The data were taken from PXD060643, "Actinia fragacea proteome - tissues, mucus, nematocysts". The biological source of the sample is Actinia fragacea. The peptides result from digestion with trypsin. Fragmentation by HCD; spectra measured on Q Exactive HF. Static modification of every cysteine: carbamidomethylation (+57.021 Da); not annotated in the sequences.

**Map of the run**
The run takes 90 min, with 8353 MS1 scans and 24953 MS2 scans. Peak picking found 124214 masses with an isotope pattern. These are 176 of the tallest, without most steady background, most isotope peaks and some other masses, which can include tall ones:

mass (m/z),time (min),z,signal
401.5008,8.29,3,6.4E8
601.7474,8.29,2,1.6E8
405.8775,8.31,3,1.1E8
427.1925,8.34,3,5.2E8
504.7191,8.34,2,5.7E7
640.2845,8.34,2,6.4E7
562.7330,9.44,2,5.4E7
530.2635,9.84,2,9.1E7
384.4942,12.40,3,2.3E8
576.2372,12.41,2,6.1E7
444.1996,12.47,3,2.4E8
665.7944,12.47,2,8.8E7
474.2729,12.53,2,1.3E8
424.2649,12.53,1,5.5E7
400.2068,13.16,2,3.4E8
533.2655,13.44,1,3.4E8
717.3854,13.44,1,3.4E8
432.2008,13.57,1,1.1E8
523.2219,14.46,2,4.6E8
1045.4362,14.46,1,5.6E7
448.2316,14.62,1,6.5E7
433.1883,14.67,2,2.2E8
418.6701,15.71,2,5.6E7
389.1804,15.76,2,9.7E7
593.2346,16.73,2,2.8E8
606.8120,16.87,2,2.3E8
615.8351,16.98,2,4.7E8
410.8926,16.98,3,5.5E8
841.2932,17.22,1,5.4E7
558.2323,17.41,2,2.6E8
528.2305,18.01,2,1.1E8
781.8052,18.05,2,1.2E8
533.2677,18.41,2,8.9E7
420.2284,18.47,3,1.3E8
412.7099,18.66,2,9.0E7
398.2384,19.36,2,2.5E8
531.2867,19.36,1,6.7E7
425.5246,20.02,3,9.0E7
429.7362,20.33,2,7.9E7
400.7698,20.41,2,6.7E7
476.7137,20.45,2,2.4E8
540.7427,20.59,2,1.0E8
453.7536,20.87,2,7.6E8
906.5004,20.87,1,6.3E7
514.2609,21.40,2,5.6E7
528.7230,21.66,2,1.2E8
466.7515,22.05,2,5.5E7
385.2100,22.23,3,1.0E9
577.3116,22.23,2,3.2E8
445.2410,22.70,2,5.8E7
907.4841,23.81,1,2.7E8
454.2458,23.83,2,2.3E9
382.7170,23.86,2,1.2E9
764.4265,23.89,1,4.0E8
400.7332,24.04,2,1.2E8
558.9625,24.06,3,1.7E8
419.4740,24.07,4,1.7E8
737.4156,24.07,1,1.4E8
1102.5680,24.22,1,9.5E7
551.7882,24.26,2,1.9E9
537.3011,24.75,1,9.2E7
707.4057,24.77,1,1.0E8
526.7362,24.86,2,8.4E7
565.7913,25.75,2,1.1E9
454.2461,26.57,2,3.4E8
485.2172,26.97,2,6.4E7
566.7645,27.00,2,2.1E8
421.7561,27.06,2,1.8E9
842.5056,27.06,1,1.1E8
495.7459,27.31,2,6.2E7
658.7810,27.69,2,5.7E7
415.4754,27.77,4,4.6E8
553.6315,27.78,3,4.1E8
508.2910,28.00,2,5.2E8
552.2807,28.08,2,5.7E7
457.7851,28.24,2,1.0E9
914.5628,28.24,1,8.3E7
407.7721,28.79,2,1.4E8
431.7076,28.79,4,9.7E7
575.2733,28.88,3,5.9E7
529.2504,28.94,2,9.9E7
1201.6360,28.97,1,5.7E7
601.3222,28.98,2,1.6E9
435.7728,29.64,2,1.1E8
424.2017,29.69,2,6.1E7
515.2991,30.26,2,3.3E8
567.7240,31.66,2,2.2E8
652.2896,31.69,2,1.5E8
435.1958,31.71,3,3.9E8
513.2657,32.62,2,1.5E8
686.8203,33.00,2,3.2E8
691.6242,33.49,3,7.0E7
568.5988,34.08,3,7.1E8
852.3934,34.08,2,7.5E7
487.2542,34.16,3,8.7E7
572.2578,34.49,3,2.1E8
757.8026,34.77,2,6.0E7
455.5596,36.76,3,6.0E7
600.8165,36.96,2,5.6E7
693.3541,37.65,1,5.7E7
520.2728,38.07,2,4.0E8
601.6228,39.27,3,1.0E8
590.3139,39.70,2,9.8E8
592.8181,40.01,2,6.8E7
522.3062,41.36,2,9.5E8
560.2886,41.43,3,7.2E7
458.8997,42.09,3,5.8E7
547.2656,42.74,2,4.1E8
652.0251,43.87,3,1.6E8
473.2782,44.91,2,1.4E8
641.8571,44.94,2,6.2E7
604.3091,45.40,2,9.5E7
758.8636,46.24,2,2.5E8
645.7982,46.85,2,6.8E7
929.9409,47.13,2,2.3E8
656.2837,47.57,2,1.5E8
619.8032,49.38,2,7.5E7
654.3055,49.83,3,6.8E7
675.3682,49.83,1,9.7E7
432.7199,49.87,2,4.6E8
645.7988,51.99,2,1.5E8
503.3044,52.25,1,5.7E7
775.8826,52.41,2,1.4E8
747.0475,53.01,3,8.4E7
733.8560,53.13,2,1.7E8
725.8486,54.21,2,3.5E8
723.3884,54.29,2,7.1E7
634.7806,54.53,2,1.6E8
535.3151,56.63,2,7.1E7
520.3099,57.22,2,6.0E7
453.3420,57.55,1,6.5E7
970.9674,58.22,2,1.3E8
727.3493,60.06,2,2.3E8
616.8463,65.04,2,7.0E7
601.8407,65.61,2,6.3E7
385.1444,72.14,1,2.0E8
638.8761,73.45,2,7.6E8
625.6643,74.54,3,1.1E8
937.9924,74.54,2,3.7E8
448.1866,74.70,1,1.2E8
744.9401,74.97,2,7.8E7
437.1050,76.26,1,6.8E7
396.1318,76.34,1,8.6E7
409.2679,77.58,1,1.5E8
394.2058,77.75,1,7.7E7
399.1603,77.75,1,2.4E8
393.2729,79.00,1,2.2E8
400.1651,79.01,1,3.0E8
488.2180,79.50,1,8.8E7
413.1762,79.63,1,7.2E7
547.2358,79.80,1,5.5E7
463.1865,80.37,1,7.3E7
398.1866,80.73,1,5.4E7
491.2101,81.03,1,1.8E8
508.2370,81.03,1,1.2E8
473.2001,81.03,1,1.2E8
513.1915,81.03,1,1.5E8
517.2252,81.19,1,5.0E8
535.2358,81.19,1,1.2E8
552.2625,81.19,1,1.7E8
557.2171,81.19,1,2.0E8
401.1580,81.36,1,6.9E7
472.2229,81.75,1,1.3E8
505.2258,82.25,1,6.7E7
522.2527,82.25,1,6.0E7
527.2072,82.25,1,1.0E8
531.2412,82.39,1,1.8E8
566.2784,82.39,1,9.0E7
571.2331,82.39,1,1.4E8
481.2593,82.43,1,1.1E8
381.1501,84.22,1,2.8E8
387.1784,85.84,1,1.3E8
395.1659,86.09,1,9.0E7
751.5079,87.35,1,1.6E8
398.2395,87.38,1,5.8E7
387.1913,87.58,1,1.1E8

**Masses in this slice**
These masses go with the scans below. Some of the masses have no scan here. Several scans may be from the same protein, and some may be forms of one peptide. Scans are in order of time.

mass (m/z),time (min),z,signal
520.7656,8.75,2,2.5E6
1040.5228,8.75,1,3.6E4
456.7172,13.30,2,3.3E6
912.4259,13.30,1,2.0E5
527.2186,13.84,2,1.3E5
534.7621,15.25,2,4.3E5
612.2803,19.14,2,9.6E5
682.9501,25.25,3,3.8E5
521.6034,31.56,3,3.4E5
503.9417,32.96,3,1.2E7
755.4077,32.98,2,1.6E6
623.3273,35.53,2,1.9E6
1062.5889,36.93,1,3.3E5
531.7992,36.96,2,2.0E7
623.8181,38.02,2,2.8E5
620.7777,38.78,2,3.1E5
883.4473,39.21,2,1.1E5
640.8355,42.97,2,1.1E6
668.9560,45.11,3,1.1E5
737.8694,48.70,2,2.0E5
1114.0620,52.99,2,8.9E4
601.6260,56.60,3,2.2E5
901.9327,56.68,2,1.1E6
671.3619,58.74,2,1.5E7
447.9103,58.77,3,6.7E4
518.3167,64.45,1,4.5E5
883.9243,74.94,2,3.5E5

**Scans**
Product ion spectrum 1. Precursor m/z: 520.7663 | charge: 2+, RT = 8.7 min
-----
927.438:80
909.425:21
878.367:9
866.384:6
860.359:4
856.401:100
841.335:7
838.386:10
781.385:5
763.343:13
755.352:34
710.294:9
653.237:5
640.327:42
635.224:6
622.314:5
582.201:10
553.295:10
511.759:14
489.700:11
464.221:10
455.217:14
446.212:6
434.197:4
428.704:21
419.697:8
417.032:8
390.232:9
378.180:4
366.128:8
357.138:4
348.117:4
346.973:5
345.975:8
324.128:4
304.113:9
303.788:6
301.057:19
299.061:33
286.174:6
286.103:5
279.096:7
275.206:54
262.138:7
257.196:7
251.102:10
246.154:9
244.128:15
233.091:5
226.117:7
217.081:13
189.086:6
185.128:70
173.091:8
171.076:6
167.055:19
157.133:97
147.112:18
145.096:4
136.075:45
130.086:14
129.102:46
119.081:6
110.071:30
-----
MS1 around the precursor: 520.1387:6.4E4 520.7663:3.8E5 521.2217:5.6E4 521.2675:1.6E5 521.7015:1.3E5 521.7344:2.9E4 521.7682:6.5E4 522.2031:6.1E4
Top candidate: IATDSYDKK
Estimated probability: 99%
Alternatives: nothing close
From: LOW QUALITY PROTEIN: scavenger receptor cysteine-rich domain superfamily protein-like (LOC116287676, A0A6P8H440, Actinia tenebrosa)
Peak annotations: 129.10 is y1-H2O; 130.09 is y1-NH3; 136.08 is immonium Y; 145.10 is int AT-CO; 147.11 is y1; 157.13 is a2; 173.09 is int AT; 185.13 is b2; 189.09 is int TD-CO; 217.08 is int TD; 233.09 is int SY-H2O; 244.13 is int DK; 251.10 is int SY; 257.20 is y2-H2O; 275.21 is y2; 279.10 is int YD; 286.10 is int TDS-H2O; 286.17 is b3; 304.11 is int TDS; 348.12 is int DSY-H2O; 366.13 is int DSY; 378.18 is y6++; 390.23 is y3; 419.70 is y7-H2O++; 428.70 is y7++; 455.22 is y8-H2O++; 464.22 is y8++; 511.76 is precursor-H2O++; 553.30 is y4; 622.31 is y5-H2O; 640.33 is y5; 755.35 is y6; 838.39 is y7-H2O; 856.40 is y7; 909.43 is y8-H2O; 927.44 is y8

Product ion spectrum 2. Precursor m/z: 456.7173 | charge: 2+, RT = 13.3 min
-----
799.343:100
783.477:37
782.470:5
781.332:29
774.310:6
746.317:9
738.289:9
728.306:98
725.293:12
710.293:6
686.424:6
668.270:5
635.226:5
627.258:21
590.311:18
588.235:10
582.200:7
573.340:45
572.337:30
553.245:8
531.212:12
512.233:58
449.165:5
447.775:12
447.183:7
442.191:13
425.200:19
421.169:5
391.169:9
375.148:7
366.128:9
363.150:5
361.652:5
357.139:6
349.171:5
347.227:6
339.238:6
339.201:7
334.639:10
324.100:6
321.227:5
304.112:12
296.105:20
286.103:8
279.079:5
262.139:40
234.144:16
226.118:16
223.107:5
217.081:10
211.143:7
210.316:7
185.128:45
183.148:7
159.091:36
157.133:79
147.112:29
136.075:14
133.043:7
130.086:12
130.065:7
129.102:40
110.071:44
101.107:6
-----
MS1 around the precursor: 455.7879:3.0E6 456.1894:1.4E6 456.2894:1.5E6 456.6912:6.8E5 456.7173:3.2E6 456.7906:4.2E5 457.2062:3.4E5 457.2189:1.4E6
Against scan 1, this peptide measures about 128.10 Da lighter. Shared peaks include scan 1's b2 and y1. Moved by the same mass: that scan's y3 to 262.14 (y2 here), y4 to 425.20 (y3 here), y5 to 512.23 (y4 here), y6 to 627.26 (y5 here), y7 to 728.31 (y6 here).
Top candidate: IATDSYDK
Estimated probability: 99%
Alternatives: nothing close
From: LOW QUALITY PROTEIN: scavenger receptor cysteine-rich domain superfamily protein-like (LOC116287676, A0A6P8H440, Actinia tenebrosa)
Peak annotations: 101.11 is immonium K; 129.10 is y1-H2O; 130.09 is y1-NH3; 136.08 is immonium Y; 147.11 is y1; 157.13 is a2; 185.13 is b2; 217.08 is int TD; 262.14 is y2; 286.10 is int TDS-H2O; 304.11 is int TDS; 366.13 is int DSY; 375.15 is int ATDS; 391.17 is y7-H2O++; 425.20 is y3; 512.23 is y4; 627.26 is y5; 710.29 is y6-H2O; 728.31 is y6; 781.33 is y7-H2O; 799.34 is y7
Probably mixed in: KPIPQLSK, charge 2, m/z 455.79; its peaks: 234.14 is y2; 339.24 is b3; 347.23 is y3; 572.34 is y5; 782.47 is y7

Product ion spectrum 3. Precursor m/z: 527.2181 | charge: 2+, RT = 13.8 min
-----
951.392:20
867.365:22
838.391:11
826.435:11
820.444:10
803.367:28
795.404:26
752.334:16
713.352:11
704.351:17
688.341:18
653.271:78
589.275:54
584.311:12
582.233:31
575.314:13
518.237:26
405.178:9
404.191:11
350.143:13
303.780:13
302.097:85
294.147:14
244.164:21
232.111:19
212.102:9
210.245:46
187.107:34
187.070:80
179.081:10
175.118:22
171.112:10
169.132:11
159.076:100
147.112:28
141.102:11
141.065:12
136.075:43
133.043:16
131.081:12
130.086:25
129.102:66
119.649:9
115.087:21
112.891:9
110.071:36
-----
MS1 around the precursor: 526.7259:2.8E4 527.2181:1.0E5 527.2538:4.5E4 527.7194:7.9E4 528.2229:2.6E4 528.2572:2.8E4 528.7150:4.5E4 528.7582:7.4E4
Top candidate: DADVACQM(ox)K
Estimated probability: 99%
Alternatives: nothing close
From: LOW QUALITY PROTEIN: scavenger receptor cysteine-rich domain superfamily protein-like (LOC116287676, A0A6P8H440, Actinia tenebrosa)
Peak annotations: 129.10 is y1-H2O; 130.09 is y1-NH3; 133.04 is immonium C(cam); 147.11 is y1; 159.08 is a2; 171.11 is int VA; 187.07 is b2; 294.15 is y2; 302.10 is b3; 404.19 is y3-H2O; 405.18 is y3-NH3; 518.24 is y4-CH4SO; 582.23 is y4; 589.28 is y5-CH4SO; 653.27 is y5; 688.34 is y6-CH4SO; 752.33 is y6; 803.37 is y7-CH4SO; 867.37 is y7

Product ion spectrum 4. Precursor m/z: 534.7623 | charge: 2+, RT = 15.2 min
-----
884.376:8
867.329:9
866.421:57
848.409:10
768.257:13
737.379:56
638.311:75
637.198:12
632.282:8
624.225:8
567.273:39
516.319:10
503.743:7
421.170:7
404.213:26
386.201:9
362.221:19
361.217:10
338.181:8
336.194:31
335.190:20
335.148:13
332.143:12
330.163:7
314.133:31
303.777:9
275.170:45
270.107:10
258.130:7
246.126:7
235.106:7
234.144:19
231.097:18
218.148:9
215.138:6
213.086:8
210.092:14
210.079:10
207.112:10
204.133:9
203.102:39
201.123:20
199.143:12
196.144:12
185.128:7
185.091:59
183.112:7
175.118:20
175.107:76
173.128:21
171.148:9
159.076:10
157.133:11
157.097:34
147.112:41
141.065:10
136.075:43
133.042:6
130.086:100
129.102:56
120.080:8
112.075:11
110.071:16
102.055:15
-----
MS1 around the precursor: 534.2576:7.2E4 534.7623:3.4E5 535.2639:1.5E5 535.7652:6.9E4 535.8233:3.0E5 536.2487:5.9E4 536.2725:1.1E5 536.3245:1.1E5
Top candidate: TTEVAYEGAK
Estimated probability: 99%
Alternatives: nothing close
From: Uncharacterized protein LOC116300171 (LOC116300171, A0A6P8IEV8, Actinia tenebrosa)
Peak annotations: 102.06 is immonium E; 129.10 is y1-H2O; 130.09 is y1-NH3; 136.08 is immonium Y; 147.11 is y1; 175.11 is a2; 185.09 is b2-H2O; 201.12 is y2-NH3; 203.10 is b2; 207.11 is int AY-CO; 213.09 is int TE-H2O; 218.15 is y2; 231.10 is int TE; 235.11 is int AY; 275.17 is y3; 314.13 is b3-H2O; 330.16 is int TEV; 332.14 is b3; 386.20 is y4-H2O; 404.21 is y4; 421.17 is int AYEG; 567.27 is y5; 638.31 is y6; 737.38 is y7; 848.41 is y8-H2O; 866.42 is y8

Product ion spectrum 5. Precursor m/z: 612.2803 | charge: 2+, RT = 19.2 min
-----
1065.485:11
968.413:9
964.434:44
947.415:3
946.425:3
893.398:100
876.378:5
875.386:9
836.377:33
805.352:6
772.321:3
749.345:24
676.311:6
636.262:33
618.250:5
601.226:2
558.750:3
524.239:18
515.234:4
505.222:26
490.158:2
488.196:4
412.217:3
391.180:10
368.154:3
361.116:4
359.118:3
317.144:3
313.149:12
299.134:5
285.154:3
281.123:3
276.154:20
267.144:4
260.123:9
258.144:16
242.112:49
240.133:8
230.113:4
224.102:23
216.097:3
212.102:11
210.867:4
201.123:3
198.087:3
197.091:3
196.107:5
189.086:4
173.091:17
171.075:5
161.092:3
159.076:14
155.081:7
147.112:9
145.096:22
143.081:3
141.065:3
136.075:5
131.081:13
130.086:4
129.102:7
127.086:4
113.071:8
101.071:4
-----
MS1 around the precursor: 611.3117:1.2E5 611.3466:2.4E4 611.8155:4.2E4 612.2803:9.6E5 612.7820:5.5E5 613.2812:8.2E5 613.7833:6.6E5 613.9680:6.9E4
Top candidate: ASTAGSLMNDEK
Estimated probability: 99%
Alternatives: nothing close
From: LOW QUALITY PROTEIN: scavenger receptor cysteine-rich domain superfamily protein-like (LOC116287676, A0A6P8H440, Actinia tenebrosa)
Peak annotations: 129.10 is y1-H2O; 130.09 is y1-NH3; 131.08 is a2; 141.07 is b2-H2O; 145.10 is int TA-CO; 147.11 is y1; 155.08 is int TA-H2O; 159.08 is b2; 161.09 is int ST-CO; 171.08 is int ST-H2O; 173.09 is int TA; 189.09 is int ST; 198.09 is int AGS-H2O; 201.12 is int SL; 212.10 is int TAG-H2O; 216.10 is int AGS; 230.11 is int TAG; 242.11 is b3-H2O; 258.14 is y2-H2O; 260.12 is b3; 276.15 is y2; 313.15 is b4-H2O; 317.14 is int STAG; 359.12 is int NDE; 361.12 is int MND; 391.18 is y3; 488.20 is y4-NH3; 490.16 is int MNDE; 505.22 is y4; 524.24 is y10-H2O++; 618.25 is y5-H2O; 636.26 is y5; 749.35 is y6; 836.38 is y7; 875.39 is y8-H2O; 876.38 is y8-NH3; 893.40 is y8; 946.43 is y9-H2O; 947.42 is y9-NH3; 964.43 is y9; 1065.49 is y10

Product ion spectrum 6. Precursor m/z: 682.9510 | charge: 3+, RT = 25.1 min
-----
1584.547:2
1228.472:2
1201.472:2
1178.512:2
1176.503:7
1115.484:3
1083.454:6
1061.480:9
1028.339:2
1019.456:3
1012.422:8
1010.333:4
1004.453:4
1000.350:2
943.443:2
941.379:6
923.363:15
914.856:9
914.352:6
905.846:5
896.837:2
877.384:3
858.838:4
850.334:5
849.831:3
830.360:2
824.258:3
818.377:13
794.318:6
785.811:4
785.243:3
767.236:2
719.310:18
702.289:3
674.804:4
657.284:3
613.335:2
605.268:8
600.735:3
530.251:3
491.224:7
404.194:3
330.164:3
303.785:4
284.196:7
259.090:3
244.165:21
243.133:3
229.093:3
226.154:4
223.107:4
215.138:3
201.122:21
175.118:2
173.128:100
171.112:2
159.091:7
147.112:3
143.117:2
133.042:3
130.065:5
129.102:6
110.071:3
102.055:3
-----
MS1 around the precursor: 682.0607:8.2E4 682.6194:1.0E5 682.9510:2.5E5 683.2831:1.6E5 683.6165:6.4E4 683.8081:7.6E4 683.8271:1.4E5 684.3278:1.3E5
Top candidate: SLEECNHDGWVNNSCPK with an M+1 precursor
Estimated probability: 99%
Alternatives: nothing close
From: LOW QUALITY PROTEIN: scavenger receptor cysteine-rich domain superfamily protein-like (LOC116287676, A0A6P8H440, Actinia tenebrosa)
Peak annotations: 102.06 is immonium E; 110.07 is immonium H; 129.10 is y1-H2O; 133.04 is immonium C(cam); 147.11 is y1; 159.09 is immonium W; 173.13 is a2; 201.12 is b2; 215.14 is int LE-CO; 226.15 is y2-H2O; 229.09 is int NN; 243.13 is int LE; 244.17 is y2; 259.09 is int EE; 330.16 is b3; 404.19 is y3; 491.22 is y4; 605.27 is y5; 657.28 is y11++; 702.29 is y6-NH3; 719.31 is y6; 785.81 is y13-NH3++; 794.32 is y13++; 818.38 is y7; 849.83 is y14-H2O++; 850.33 is y14-NH3++; 858.84 is y14++; 914.35 is y15-H2O++; 914.86 is y15-NH3++; 923.36 is y15++; 1004.45 is y8; 1061.48 is y9; 1176.50 is y10; 1228.47 is b10

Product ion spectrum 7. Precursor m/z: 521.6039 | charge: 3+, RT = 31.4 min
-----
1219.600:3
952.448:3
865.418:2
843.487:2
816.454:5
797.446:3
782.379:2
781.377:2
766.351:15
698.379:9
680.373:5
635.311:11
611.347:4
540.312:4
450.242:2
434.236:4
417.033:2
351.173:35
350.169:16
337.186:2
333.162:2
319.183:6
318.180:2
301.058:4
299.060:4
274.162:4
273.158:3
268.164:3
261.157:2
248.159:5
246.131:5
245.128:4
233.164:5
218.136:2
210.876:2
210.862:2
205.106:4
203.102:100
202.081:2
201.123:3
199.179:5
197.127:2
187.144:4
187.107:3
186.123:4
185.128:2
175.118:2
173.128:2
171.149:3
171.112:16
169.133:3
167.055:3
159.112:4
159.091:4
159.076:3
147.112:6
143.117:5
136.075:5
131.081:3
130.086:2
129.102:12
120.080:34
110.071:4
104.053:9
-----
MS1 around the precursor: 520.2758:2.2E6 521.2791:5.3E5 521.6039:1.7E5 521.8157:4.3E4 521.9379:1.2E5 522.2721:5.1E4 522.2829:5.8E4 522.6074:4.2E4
Top candidate: ASGKPVASVMNSWTK
Estimated probability: 99%
Alternatives: nothing close
From: Aminopeptidase (LOC116307796, A0A6P8J852, Actinia tenebrosa)
Peak annotations: 104.05 is immonium M; 129.10 is y1-H2O; 130.09 is y1-NH3; 131.08 is a2; 147.11 is y1; 159.08 is b2; 159.09 is immonium W; 248.16 is y2; 268.16 is int PVA; 434.24 is y3; 540.31 is b6; 611.35 is b7; 635.31 is y5; 680.37 is b8-H2O; 698.38 is b8; 766.35 is y6; 797.45 is b9; 865.42 is y7; 952.45 is y8; 1219.60 is y11

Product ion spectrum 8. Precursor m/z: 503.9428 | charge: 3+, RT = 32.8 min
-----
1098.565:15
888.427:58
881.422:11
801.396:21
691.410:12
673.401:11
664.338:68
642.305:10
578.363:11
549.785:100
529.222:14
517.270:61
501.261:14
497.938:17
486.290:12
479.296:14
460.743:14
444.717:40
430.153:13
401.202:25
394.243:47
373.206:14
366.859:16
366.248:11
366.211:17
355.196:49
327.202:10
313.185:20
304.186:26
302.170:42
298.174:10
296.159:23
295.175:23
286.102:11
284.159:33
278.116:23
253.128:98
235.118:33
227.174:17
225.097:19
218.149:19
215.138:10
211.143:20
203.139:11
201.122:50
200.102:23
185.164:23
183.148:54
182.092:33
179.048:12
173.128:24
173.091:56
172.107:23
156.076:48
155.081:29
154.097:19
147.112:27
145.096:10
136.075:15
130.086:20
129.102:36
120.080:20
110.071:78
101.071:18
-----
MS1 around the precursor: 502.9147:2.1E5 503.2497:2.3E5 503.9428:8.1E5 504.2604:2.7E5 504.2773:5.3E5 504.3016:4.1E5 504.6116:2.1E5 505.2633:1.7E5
Top candidate: QALVPISHFGGGQAK
Estimated probability: 99%
Alternatives: nothing close
From: LOW QUALITY PROTEIN: scavenger receptor cysteine-rich domain superfamily protein-like (LOC116287676, A0A6P8H440, Actinia tenebrosa)
Peak annotations: 101.07 is a1; 110.07 is immonium H; 120.08 is immonium F; 129.10 is y1-H2O; 130.09 is y1-NH3; 147.11 is y1; 172.11 is a2; 182.09 is b2-H2O; 183.15 is int PI-CO; 200.10 is b2; 201.12 is y2-NH3; 211.14 is int PI; 218.15 is y2; 225.10 is int SH; 295.18 is b3-H2O; 296.16 is b3-NH3; 298.17 is int PIS; 313.19 is b3; 394.24 is b4-H2O; 401.20 is y8++; 444.72 is y9++; 497.94 is precursor-H2O+++; 501.26 is y10++; 517.27 is y6; 549.79 is y11++; 664.34 is y7; 691.41 is b7-H2O; 801.40 is y8; 888.43 is y9; 1098.57 is y11

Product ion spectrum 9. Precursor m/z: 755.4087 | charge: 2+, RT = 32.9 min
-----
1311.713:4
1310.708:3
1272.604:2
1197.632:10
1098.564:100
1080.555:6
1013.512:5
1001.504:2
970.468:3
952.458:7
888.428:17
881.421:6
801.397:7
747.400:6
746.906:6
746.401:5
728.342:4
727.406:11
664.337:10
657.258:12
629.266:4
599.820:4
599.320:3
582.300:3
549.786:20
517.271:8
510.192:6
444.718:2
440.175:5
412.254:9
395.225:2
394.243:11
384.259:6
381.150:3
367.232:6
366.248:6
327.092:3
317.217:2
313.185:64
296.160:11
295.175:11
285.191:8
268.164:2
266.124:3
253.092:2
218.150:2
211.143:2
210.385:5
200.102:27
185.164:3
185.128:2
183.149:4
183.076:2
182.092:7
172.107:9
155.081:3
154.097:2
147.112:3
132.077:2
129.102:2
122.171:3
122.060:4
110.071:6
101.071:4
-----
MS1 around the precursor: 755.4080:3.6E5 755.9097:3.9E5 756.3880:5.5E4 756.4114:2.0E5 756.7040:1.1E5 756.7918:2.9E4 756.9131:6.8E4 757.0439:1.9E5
The same neutral mass as scan 8, at another charge and at about the same time. Recurring here: scan 8's y2, y6, y7, y8, y9, y9++, y11 and y11++.
Top candidate: QALVPISHFGGGQAK
Estimated probability: 99%
Alternatives: nothing close
From: LOW QUALITY PROTEIN: scavenger receptor cysteine-rich domain superfamily protein-like (LOC116287676, A0A6P8H440, Actinia tenebrosa)
Peak annotations: 101.07 is a1; 110.07 is immonium H; 129.10 is y1-H2O; 147.11 is y1; 172.11 is a2; 182.09 is b2-H2O; 183.08 is b2-NH3; 183.15 is int PI-CO; 185.13 is int AL; 200.10 is b2; 211.14 is int PI; 218.15 is y2; 285.19 is a3; 295.18 is b3-H2O; 296.16 is b3-NH3; 313.19 is b3; 384.26 is a4; 394.24 is b4-H2O; 395.23 is b4-NH3; 412.25 is b4; 444.72 is y9++; 517.27 is y6; 549.79 is y11++; 582.30 is int PISHF; 599.32 is y12++; 599.82 is y12++ M+1; 664.34 is y7; 746.40 is precursor-H2O++; 746.91 is precursor-H2O++ M+1; 801.40 is y8; 888.43 is y9; 1001.50 is y10; 1080.56 is y11-H2O; 1098.56 is y11; 1197.63 is y12; 1310.71 is y13; 1311.71 is y13 M+1

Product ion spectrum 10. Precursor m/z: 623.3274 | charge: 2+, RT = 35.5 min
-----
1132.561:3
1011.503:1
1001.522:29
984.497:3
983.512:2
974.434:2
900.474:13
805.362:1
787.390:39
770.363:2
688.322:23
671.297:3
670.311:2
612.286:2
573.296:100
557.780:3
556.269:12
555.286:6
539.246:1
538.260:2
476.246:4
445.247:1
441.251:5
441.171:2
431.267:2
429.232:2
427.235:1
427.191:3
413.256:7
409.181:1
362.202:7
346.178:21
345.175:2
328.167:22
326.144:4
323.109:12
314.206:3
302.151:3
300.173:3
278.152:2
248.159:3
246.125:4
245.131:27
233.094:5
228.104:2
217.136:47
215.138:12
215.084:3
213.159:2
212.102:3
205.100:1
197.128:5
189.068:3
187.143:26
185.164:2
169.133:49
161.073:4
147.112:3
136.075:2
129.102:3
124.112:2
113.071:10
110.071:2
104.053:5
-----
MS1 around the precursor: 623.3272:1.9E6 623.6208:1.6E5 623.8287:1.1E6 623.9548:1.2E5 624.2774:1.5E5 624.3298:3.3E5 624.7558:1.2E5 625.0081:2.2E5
Top candidate: LMTIVDPNNTK
Estimated probability: 99%
Alternatives: nothing close
From: Alpha-actinin-1-like (LOC116297027, A0A6P8HXB0, Actinia tenebrosa)
Peak annotations: 104.05 is immonium M; 129.10 is y1-H2O; 147.11 is y1; 185.16 is int IV-CO; 187.14 is int TI-CO; 197.13 is int TI-H2O; 205.10 is int MT-CO; 212.10 is int PN; 213.16 is int IV; 215.08 is int MT-H2O; 215.14 is int TI; 217.14 is a2; 233.09 is int MT; 245.13 is b2; 248.16 is y2; 314.21 is int TIV; 326.14 is int PNN; 328.17 is b3-H2O; 345.18 is y3-NH3; 346.18 is b3; 362.20 is y3; 427.19 is int PNNT; 429.23 is int TIVD; 441.17 is int DPNN; 441.25 is b4-H2O; 445.25 is int MTIV; 476.25 is y4; 555.29 is y5-H2O; 556.27 is y5-NH3; 557.78 is y10-H2O++; 573.30 is y5; 670.31 is y6-H2O; 671.30 is y6-NH3; 688.32 is y6; 770.36 is y7-NH3; 787.39 is y7; 900.47 is y8; 983.51 is y9-H2O; 984.50 is y9-NH3; 1001.52 is y9; 1132.56 is y10

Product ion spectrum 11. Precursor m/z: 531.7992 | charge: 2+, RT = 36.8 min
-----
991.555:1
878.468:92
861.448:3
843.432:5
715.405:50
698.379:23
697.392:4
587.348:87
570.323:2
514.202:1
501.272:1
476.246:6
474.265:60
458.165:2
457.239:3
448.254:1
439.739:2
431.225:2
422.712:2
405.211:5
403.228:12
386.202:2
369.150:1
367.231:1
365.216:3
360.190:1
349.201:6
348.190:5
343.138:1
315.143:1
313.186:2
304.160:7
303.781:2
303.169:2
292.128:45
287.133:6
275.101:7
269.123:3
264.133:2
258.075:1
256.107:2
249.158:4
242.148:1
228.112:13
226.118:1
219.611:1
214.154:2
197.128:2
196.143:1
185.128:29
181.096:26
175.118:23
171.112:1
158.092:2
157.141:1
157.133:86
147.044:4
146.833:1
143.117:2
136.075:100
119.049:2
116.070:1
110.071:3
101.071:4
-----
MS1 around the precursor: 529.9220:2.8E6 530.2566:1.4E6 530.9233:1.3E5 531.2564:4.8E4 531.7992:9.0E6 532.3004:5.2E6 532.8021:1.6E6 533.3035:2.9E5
Top candidate: AIYQIAVER
Estimated probability: 99%
Alternatives: nothing close
From: LOW QUALITY PROTEIN: scavenger receptor cysteine-rich domain superfamily protein-like (LOC116287676, A0A6P8H440, Actinia tenebrosa)
Peak annotations: 101.07 is immonium Q; 136.08 is immonium Y; 143.12 is int AV-CO; 157.13 is a2; 158.09 is y1-NH3; 171.11 is int AV; 175.12 is y1; 185.13 is b2; 214.15 is int QI-CO; 242.15 is int QI; 264.13 is int YQ-CO; 287.13 is y2-NH3; 292.13 is int YQ; 304.16 is y2; 313.19 is int QIA; 348.19 is b3; 349.20 is y6-H2O++; 386.20 is y3-NH3; 403.23 is y3; 405.21 is int IYQ; 431.23 is y7-NH3++; 439.74 is y7++; 448.25 is a4; 457.24 is y4-NH3; 474.27 is y4; 476.25 is b4; 570.32 is y5-NH3; 587.35 is y5; 697.39 is y6-H2O; 698.38 is y6-NH3; 715.41 is y6; 861.45 is y7-NH3; 878.47 is y7; 991.56 is y8

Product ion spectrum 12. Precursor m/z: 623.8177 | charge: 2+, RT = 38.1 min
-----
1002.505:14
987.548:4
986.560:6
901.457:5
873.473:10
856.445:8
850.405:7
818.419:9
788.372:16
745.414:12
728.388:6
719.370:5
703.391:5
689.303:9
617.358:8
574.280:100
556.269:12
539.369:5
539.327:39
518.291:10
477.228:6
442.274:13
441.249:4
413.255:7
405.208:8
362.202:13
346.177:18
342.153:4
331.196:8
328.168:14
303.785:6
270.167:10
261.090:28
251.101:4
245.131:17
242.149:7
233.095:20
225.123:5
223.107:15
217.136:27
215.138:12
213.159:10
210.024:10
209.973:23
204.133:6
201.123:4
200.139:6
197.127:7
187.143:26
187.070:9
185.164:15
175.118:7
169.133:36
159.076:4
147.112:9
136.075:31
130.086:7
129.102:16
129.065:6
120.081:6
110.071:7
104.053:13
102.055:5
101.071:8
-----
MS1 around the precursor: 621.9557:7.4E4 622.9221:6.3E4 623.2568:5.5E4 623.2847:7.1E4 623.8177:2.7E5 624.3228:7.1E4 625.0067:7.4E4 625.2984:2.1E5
Compared with scan 10, the neutral mass is about 0.98 Da heavier. Shared peaks include scan 10's b2, b3, y1 and y3. Moved by the same mass: that scan's y4 to 477.23, y5 to 574.28, y6 to 689.30, y7 to 788.37, y8 to 901.46.
Top candidate: LMTIVDPN(deam)NTK
Estimated probability: 98%
Alternatives: nothing close
From: Alpha-actinin-1-like (LOC116297027, A0A6P8HXB0, Actinia tenebrosa)
Peak annotations: 104.05 is immonium M; 129.10 is y1-H2O; 130.09 is y1-NH3; 147.11 is y1; 217.14 is a2; 245.13 is b2; 328.17 is b3-H2O; 346.18 is b3; 362.20 is y3; 441.25 is b4-H2O; 477.23 is y4; 556.27 is y5-H2O; 574.28 is y5; 689.30 is y6; 788.37 is y7; 901.46 is y8; 1002.51 is y9

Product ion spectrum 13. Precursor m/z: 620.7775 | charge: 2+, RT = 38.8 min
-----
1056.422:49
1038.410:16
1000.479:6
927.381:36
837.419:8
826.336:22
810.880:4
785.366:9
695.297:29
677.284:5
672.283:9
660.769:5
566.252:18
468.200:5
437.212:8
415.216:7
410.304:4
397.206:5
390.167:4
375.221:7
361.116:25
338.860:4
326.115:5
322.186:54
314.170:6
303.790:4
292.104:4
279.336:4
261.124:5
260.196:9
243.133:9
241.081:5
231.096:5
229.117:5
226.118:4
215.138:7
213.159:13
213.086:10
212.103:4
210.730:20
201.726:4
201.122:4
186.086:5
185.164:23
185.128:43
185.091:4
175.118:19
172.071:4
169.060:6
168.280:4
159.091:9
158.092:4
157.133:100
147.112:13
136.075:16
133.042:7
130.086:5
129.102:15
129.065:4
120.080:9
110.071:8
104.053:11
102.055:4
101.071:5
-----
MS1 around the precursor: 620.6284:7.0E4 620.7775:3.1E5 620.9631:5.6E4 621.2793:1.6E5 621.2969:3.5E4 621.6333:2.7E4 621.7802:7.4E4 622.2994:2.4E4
Top candidate: AIETMEEDFR
Estimated probability: 99%
Alternatives: nothing close
From: Alpha-actinin-1-like (LOC116297027, A0A6P8HXB0, Actinia tenebrosa)
Peak annotations: 102.06 is immonium E; 104.05 is immonium M; 120.08 is immonium F; 157.13 is a2; 158.09 is y1-NH3; 175.12 is y1; 185.13 is b2; 213.09 is int ET-H2O; 215.14 is int IE-CO; 231.10 is int ET; 243.13 is int IE; 314.17 is b3; 322.19 is y2; 397.21 is b4-H2O; 415.22 is b4; 437.21 is y3; 566.25 is y4; 677.28 is y5-H2O; 695.30 is y5; 826.34 is y6; 927.38 is y7; 1038.41 is y8-H2O; 1056.42 is y8

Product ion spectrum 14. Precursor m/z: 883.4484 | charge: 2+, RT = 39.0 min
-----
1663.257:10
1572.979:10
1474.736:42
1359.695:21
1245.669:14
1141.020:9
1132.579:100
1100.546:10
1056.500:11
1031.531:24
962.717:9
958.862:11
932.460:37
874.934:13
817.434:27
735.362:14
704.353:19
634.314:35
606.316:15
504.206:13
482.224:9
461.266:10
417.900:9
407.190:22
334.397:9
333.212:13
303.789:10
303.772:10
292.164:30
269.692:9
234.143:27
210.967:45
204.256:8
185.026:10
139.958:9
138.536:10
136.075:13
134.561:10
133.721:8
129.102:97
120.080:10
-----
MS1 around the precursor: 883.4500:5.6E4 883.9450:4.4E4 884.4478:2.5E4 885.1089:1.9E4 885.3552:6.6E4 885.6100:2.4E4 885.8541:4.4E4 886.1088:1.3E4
Top candidate: YKDNITVDLENQVSK
Estimated probability: 99%
Alternatives: nothing close
From: LOW QUALITY PROTEIN: scavenger receptor cysteine-rich domain superfamily protein-like (LOC116287676, A0A6P8H440, Actinia tenebrosa)
Peak annotations: 129.10 is y1-H2O; 136.08 is immonium Y; 234.14 is y2; 292.16 is b2; 333.21 is y3; 407.19 is b3; 461.27 is y4; 504.21 is b4-NH3; 634.31 is b5; 704.35 is y6; 735.36 is b6; 817.43 is y7; 874.93 is precursor-NH3++; 932.46 is y8; 1031.53 is y9; 1132.58 is y10; 1245.67 is y11; 1359.70 is y12; 1474.74 is y13

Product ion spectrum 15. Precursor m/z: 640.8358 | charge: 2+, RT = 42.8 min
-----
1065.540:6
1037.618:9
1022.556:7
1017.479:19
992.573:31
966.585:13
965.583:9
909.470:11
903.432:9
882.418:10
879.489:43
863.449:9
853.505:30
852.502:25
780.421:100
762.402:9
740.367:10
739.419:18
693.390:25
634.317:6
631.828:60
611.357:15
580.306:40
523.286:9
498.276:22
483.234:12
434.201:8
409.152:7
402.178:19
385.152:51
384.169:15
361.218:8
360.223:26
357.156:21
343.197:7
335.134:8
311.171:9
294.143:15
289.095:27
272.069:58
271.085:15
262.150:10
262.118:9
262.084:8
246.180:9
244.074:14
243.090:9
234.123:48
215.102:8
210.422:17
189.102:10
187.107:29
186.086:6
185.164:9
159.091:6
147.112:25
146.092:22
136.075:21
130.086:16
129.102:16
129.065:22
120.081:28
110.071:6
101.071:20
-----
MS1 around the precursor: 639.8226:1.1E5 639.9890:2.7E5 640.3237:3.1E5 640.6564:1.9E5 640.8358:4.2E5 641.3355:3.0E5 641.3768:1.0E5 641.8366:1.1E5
Top candidate: QCLVSLGYNVK
Estimated probability: 99%
Alternatives: nothing close
From: Alpha-actinin-1-like (LOC116297027, A0A6P8HXB0, Actinia tenebrosa)
Peak annotations: 101.07 is a1; 129.10 is y1-H2O; 130.09 is y1-NH3; 136.08 is immonium Y; 147.11 is y1; 187.11 is int VS; 246.18 is y2; 271.09 is b2-H2O; 272.07 is b2-NH3; 289.10 is b2; 335.13 is int GYN; 343.20 is y3-NH3; 360.22 is y3; 384.17 is b3-H2O; 385.15 is b3-NH3; 402.18 is b3; 434.20 is int GYNV; 483.23 is b4-H2O; 523.29 is y4; 580.31 is y5; 631.83 is precursor-H2O++; 693.39 is y6; 740.37 is b7-H2O; 780.42 is y7; 879.49 is y8; 903.43 is b8-H2O; 992.57 is y9; 1017.48 is b9-H2O

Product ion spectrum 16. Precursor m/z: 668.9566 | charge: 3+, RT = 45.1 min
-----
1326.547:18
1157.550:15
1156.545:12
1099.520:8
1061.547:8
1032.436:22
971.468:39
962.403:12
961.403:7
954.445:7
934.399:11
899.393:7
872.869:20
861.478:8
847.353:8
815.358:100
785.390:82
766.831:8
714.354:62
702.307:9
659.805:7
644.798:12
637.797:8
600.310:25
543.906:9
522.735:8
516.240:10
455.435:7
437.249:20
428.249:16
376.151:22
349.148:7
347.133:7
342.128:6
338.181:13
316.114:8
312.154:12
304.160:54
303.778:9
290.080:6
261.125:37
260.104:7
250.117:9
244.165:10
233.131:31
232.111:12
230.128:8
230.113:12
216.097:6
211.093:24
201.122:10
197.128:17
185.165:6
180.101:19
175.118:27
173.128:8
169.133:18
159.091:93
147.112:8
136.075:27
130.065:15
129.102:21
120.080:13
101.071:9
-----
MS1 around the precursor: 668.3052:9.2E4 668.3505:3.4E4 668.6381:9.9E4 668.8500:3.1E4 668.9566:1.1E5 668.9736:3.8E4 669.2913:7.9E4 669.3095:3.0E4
Top candidate: not identified

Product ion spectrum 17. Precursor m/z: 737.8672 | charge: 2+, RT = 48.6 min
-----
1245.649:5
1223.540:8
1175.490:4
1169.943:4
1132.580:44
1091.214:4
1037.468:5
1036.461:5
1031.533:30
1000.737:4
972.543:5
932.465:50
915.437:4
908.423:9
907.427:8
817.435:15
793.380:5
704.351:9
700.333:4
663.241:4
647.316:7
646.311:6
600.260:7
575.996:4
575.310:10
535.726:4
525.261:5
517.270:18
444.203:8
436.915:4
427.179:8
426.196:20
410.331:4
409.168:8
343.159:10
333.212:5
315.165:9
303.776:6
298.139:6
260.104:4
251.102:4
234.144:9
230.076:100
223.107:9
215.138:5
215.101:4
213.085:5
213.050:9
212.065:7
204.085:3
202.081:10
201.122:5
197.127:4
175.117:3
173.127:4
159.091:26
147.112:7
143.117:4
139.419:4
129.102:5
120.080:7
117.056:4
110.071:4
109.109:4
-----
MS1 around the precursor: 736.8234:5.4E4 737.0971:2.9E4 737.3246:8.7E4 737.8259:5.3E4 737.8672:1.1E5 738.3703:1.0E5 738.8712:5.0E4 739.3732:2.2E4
Against scan 14, this peptide measures about 291.16 Da lighter. The peaks in common include that scan's y2, y3, y6, y7, y8, y9 and y10. Shifted by that mass: scan 14's b5 to 343.16 (b3 here), b6 to 444.20 (b4 here).
Top candidate: DNITVDLENQVSK
Estimated probability: 99%
Alternatives: nothing close
From: LOW QUALITY PROTEIN: scavenger receptor cysteine-rich domain superfamily protein-like (LOC116287676, A0A6P8H440, Actinia tenebrosa)
Peak annotations: 129.10 is y1-H2O; 147.11 is y1; 173.13 is int TV-CO; 197.13 is int IT-H2O; 201.12 is int TV; 202.08 is a2; 212.07 is b2-H2O; 213.05 is b2-NH3; 215.10 is int VD; 215.14 is int IT; 230.08 is b2; 234.14 is y2; 315.17 is a3; 333.21 is y3; 343.16 is b3; 426.20 is b4-H2O; 427.18 is b4-NH3; 444.20 is b4; 525.26 is b5-H2O; 575.31 is y5; 704.35 is y6; 817.44 is y7; 915.44 is y8-NH3; 932.47 is y8; 1031.53 is y9; 1132.58 is y10

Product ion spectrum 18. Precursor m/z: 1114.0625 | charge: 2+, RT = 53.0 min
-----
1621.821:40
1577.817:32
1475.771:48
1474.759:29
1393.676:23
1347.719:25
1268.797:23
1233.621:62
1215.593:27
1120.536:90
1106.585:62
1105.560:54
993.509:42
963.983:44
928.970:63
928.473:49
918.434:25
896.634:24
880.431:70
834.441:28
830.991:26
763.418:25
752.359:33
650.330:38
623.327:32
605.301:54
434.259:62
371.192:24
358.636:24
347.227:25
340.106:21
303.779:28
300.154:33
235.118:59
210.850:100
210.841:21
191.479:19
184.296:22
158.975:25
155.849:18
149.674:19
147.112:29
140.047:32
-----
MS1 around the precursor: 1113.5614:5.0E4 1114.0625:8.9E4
Top candidate: IADAPHFQILGNDAITDSTVK with an M+1 precursor
Estimated probability: 90%
Alternatives: nothing close
From: LOW QUALITY PROTEIN: scavenger receptor cysteine-rich domain superfamily protein-like (LOC116287676, A0A6P8H440, Actinia tenebrosa)
Peak annotations: 147.11 is y1; 235.12 is int PH; 300.15 is b3; 347.23 is y3; 371.19 is b4; 434.26 is y4; 605.30 is b6; 623.33 is int PHFQI; 650.33 is y6; 752.36 is b7; 763.42 is y7; 834.44 is y8; 880.43 is b8; 928.47 is y17++; 928.97 is y17++ M+1; 963.98 is y18++; 993.51 is b9; 1106.59 is b10; 1120.54 is y11; 1215.59 is y12-H2O; 1233.62 is y12; 1474.76 is y14; 1475.77 is y14 M+1; 1621.82 is y15

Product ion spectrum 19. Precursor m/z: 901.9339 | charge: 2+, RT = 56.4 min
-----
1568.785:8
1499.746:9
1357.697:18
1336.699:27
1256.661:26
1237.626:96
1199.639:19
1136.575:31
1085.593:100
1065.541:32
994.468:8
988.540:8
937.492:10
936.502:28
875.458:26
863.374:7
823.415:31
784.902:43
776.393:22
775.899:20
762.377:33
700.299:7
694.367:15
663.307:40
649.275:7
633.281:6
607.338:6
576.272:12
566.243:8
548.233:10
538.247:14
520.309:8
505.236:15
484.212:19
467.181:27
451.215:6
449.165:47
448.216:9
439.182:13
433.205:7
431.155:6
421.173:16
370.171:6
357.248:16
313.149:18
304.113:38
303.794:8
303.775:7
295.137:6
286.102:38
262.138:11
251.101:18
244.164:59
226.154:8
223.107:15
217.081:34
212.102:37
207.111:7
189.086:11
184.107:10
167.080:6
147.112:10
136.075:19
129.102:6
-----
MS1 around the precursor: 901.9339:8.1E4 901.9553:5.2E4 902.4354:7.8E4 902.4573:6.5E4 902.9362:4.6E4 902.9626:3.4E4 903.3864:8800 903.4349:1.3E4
Top candidate: SDSYITAEIESSYLPK
Estimated probability: 99%
Alternatives: nothing close
From: LOW QUALITY PROTEIN: scavenger receptor cysteine-rich domain superfamily protein-like (LOC116287676, A0A6P8H440, Actinia tenebrosa)
Peak annotations: 129.10 is y1-H2O; 136.08 is immonium Y; 147.11 is y1; 226.15 is y2-H2O; 244.16 is y2; 286.10 is int ESS-H2O; 304.11 is int ESS; 357.25 is y3; 451.22 is int SSYL; 520.31 is y4; 538.25 is a5; 548.23 is b5-H2O; 566.24 is b5; 607.34 is y5; 649.28 is b6-H2O; 694.37 is y6; 823.42 is y7; 936.50 is y8; 1065.54 is y9; 1136.58 is y10; 1237.63 is y11
Probably mixed in: FSPNTGNPIIVSAGWDK, charge 2, m/z 901.95; its peaks: 262.14 is y2; 448.22 is y3; 505.24 is y4; 576.27 is y5; 663.31 is y6; 762.38 is y7; 875.46 is y8; 988.54 is y9; 1085.59 is y10; 1199.64 is y11; 1256.66 is y12; 1357.70 is y13

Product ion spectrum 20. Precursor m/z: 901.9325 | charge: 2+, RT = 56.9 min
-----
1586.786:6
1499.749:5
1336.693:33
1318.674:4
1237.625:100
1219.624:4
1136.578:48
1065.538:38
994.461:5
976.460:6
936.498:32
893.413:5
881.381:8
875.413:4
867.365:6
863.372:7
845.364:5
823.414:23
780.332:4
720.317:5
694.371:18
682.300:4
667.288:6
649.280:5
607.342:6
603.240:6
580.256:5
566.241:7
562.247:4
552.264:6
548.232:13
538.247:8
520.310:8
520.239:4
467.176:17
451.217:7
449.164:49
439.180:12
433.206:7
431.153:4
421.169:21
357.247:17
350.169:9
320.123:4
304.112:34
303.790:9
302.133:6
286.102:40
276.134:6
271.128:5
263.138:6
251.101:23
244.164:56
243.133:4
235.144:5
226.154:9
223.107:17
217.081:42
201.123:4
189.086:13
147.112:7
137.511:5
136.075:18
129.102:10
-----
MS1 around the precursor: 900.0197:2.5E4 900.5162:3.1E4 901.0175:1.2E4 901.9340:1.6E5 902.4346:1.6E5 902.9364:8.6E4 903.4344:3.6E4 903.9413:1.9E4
The same precursor as scan 19. Recurring here: scan 19's y4, y5, y6, y7, y8, y9, y10 and y11.
Top candidate: SDSYITAEIESSYLPK
Estimated probability: 99%
Alternatives: nothing close
From: LOW QUALITY PROTEIN: scavenger receptor cysteine-rich domain superfamily protein-like (LOC116287676, A0A6P8H440, Actinia tenebrosa)
Peak annotations: 129.10 is y1-H2O; 136.08 is immonium Y; 147.11 is y1; 189.09 is int ES-CO; 217.08 is int ES; 223.11 is int SY-CO; 226.15 is y2-H2O; 243.13 is int EI; 244.16 is y2; 251.10 is int SY; 286.10 is int ESS-H2O; 302.13 is int TAE; 304.11 is int ESS; 357.25 is y3; 451.22 is int SSYL; 467.18 is int ESSY; 520.31 is y4; 538.25 is a5; 548.23 is b5-H2O; 566.24 is b5; 607.34 is y5; 649.28 is b6-H2O; 667.29 is b6; 694.37 is y6; 720.32 is b7-H2O; 823.41 is y7; 867.37 is b8; 893.41 is precursor-NH3++; 936.50 is y8; 1065.54 is y9; 1136.58 is y10; 1219.62 is y11-H2O; 1237.63 is y11

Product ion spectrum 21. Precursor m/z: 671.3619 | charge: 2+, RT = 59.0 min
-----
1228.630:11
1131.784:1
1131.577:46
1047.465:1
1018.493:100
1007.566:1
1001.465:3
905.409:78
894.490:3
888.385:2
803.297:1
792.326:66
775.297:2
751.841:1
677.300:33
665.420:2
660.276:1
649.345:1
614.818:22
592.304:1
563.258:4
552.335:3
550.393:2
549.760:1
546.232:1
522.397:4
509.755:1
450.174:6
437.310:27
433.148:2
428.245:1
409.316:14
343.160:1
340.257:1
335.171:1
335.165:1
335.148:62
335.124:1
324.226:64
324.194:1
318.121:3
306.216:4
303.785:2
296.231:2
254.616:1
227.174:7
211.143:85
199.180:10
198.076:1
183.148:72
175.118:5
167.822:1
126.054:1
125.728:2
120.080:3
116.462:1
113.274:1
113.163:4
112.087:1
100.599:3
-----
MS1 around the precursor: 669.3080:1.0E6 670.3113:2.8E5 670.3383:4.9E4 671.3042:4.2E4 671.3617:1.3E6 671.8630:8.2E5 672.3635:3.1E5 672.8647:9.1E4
Top candidate: LPILIDNLDCR
Estimated probability: 99%
Alternatives: nothing close
From: LOW QUALITY PROTEIN: scavenger receptor cysteine-rich domain superfamily protein-like (LOC116287676, A0A6P8H440, Actinia tenebrosa)
Peak annotations: 112.09 is immonium R-NH3; 175.12 is y1; 183.15 is a2; 199.18 is int IL-CO; 211.14 is b2; 227.17 is int IL; 296.23 is a3; 306.22 is b3-H2O; 318.12 is y2-NH3; 324.23 is b3; 335.15 is y2; 340.26 is int ILI; 343.16 is int IDN; 409.32 is a4; 433.15 is y3-NH3; 437.31 is b4; 450.17 is y3; 509.76 is y8++; 522.40 is a5; 546.23 is y4-NH3; 550.39 is b5; 552.34 is int PILID; 563.26 is y4; 614.82 is y10++; 660.28 is y5-NH3; 665.42 is b6; 677.30 is y5; 775.30 is y6-NH3; 792.33 is y6; 888.39 is y7-NH3; 905.41 is y7; 1001.47 is y8-NH3; 1007.57 is b9; 1018.49 is y8; 1131.58 is y9; 1228.63 is y10

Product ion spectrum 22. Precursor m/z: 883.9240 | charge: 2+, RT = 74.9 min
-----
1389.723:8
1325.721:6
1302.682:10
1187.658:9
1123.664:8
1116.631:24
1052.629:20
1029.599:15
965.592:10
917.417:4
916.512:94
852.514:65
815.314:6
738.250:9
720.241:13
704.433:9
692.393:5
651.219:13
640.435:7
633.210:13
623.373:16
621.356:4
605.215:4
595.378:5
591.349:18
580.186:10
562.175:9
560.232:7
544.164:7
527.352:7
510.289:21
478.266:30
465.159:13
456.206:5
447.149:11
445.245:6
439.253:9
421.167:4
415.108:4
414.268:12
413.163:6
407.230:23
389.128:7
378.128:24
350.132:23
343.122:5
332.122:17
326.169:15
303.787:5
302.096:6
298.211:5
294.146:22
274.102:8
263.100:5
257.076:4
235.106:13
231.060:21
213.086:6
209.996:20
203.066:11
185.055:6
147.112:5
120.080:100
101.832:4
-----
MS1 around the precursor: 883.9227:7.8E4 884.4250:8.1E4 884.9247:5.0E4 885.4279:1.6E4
Top candidate: DDFSDASLPDILALM(ox)K
Estimated probability: 99%
Alternatives: nothing close
From: Alpha-actinin-1-like (LOC116297027, A0A6P8HXB0, Actinia tenebrosa)
Peak annotations: 120.08 is immonium F; 147.11 is y1; 203.07 is a2; 213.09 is int PD; 231.06 is b2; 235.11 is int FS; 263.10 is int DF; 274.10 is int SDA; 294.15 is y2; 298.21 is int ILA; 326.17 is int LPD; 350.13 is a3; 378.13 is b3; 407.23 is y3; 414.27 is y4-CH4SO; 421.17 is int FSDA; 439.25 is int LPDI; 445.25 is int LALM(ox); 447.15 is b4-H2O; 465.16 is b4; 478.27 is y4; 510.29 is int PDILA; 527.35 is y5-CH4SO; 562.18 is b5-H2O; 580.19 is b5; 591.35 is y5; 623.37 is int PDILAL; 633.21 is b6-H2O; 640.44 is y6-CH4SO; 651.22 is b6; 704.43 is y6; 720.24 is b7-H2O; 738.25 is b7; 852.51 is y8-CH4SO; 916.51 is y8; 965.59 is y9-CH4SO; 1029.60 is y9; 1052.63 is y10-CH4SO; 1116.63 is y10; 1123.66 is y11-CH4SO; 1187.66 is y11; 1302.68 is y12; 1325.72 is y13-CH4SO; 1389.72 is y13

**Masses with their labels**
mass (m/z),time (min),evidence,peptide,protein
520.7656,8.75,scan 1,IATDSYDKK,LOW QUALITY PROTEIN: scavenger receptor cysteine-rich domain superfamily protein-like (A0A6P8H440)
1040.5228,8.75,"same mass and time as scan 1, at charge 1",IATDSYDKK,LOW QUALITY PROTEIN: scavenger receptor cysteine-rich domain superfamily protein-like (A0A6P8H440)
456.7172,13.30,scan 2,IATDSYDK,LOW QUALITY PROTEIN: scavenger receptor cysteine-rich domain superfamily protein-like (A0A6P8H440)
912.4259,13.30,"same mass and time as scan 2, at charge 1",IATDSYDK,LOW QUALITY PROTEIN: scavenger receptor cysteine-rich domain superfamily protein-like (A0A6P8H440)
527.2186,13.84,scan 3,DADVACQM(ox)K,LOW QUALITY PROTEIN: scavenger receptor cysteine-rich domain superfamily protein-like (A0A6P8H440)
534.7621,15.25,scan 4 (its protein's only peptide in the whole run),TTEVAYEGAK,Uncharacterized protein LOC116300171 (A0A6P8IEV8) (rests on one peptide)
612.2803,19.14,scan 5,ASTAGSLMNDEK,LOW QUALITY PROTEIN: scavenger receptor cysteine-rich domain superfamily protein-like (A0A6P8H440)
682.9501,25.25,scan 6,SLEECNHDGWVNNSCPK with an M+1 precursor,LOW QUALITY PROTEIN: scavenger receptor cysteine-rich domain superfamily protein-like (A0A6P8H440)
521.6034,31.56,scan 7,ASGKPVASVMNSWTK,Aminopeptidase (A0A6P8J852)
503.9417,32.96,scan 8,QALVPISHFGGGQAK,LOW QUALITY PROTEIN: scavenger receptor cysteine-rich domain superfamily protein-like (A0A6P8H440)
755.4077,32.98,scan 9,QALVPISHFGGGQAK,LOW QUALITY PROTEIN: scavenger receptor cysteine-rich domain superfamily protein-like (A0A6P8H440)
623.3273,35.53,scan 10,LMTIVDPNNTK,Alpha-actinin-1-like (A0A6P8HXB0)
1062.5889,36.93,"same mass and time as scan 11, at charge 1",AIYQIAVER,LOW QUALITY PROTEIN: scavenger receptor cysteine-rich domain superfamily protein-like (A0A6P8H440)
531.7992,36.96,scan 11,AIYQIAVER,LOW QUALITY PROTEIN: scavenger receptor cysteine-rich domain superfamily protein-like (A0A6P8H440)
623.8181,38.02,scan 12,LMTIVDPN(deam)NTK,Alpha-actinin-1-like (A0A6P8HXB0)
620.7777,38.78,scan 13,AIETMEEDFR,Alpha-actinin-1-like (A0A6P8HXB0)
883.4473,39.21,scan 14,YKDNITVDLENQVSK,LOW QUALITY PROTEIN: scavenger receptor cysteine-rich domain superfamily protein-like (A0A6P8H440)
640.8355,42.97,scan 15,QCLVSLGYNVK,Alpha-actinin-1-like (A0A6P8HXB0)
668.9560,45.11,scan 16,not assigned,-
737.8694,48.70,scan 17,DNITVDLENQVSK,LOW QUALITY PROTEIN: scavenger receptor cysteine-rich domain superfamily protein-like (A0A6P8H440)
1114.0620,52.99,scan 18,IADAPHFQILGNDAITDSTVK with an M+1 precursor,LOW QUALITY PROTEIN: scavenger receptor cysteine-rich domain superfamily protein-like (A0A6P8H440)
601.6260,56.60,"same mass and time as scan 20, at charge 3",SDSYITAEIESSYLPK,LOW QUALITY PROTEIN: scavenger receptor cysteine-rich domain superfamily protein-like (A0A6P8H440)
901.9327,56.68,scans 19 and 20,SDSYITAEIESSYLPK,LOW QUALITY PROTEIN: scavenger receptor cysteine-rich domain superfamily protein-like (A0A6P8H440)
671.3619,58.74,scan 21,LPILIDNLDCR,LOW QUALITY PROTEIN: scavenger receptor cysteine-rich domain superfamily protein-like (A0A6P8H440)
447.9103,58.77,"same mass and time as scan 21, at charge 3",LPILIDNLDCR,LOW QUALITY PROTEIN: scavenger receptor cysteine-rich domain superfamily protein-like (A0A6P8H440)
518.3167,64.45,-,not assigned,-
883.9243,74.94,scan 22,DDFSDASLPDILALM(ox)K,Alpha-actinin-1-like (A0A6P8HXB0)

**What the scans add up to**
- Scans 1, 2, 3, 5, 6, 8, 9, 11, 14, 17, 18, 19, 20 and 21: 12 peptides of LOW QUALITY PROTEIN: scavenger receptor cysteine-rich domain superfamily protein-like (LOC116287676, A0A6P8H440, Actinia tenebrosa). These scans cover residues 722-736, 761-769, 773-787, 801-817, 883-905, 1176-1196, 1210-1218, 1250-1265 and 1299-1307 of its 1449 residues.
- Scans 10, 12, 13, 15 and 22: 4 peptides of Alpha-actinin-1-like (LOC116297027, A0A6P8HXB0, Actinia tenebrosa). These scans cover residues 47-56, 415-430, 761-771 and 783-793 of its 880 residues.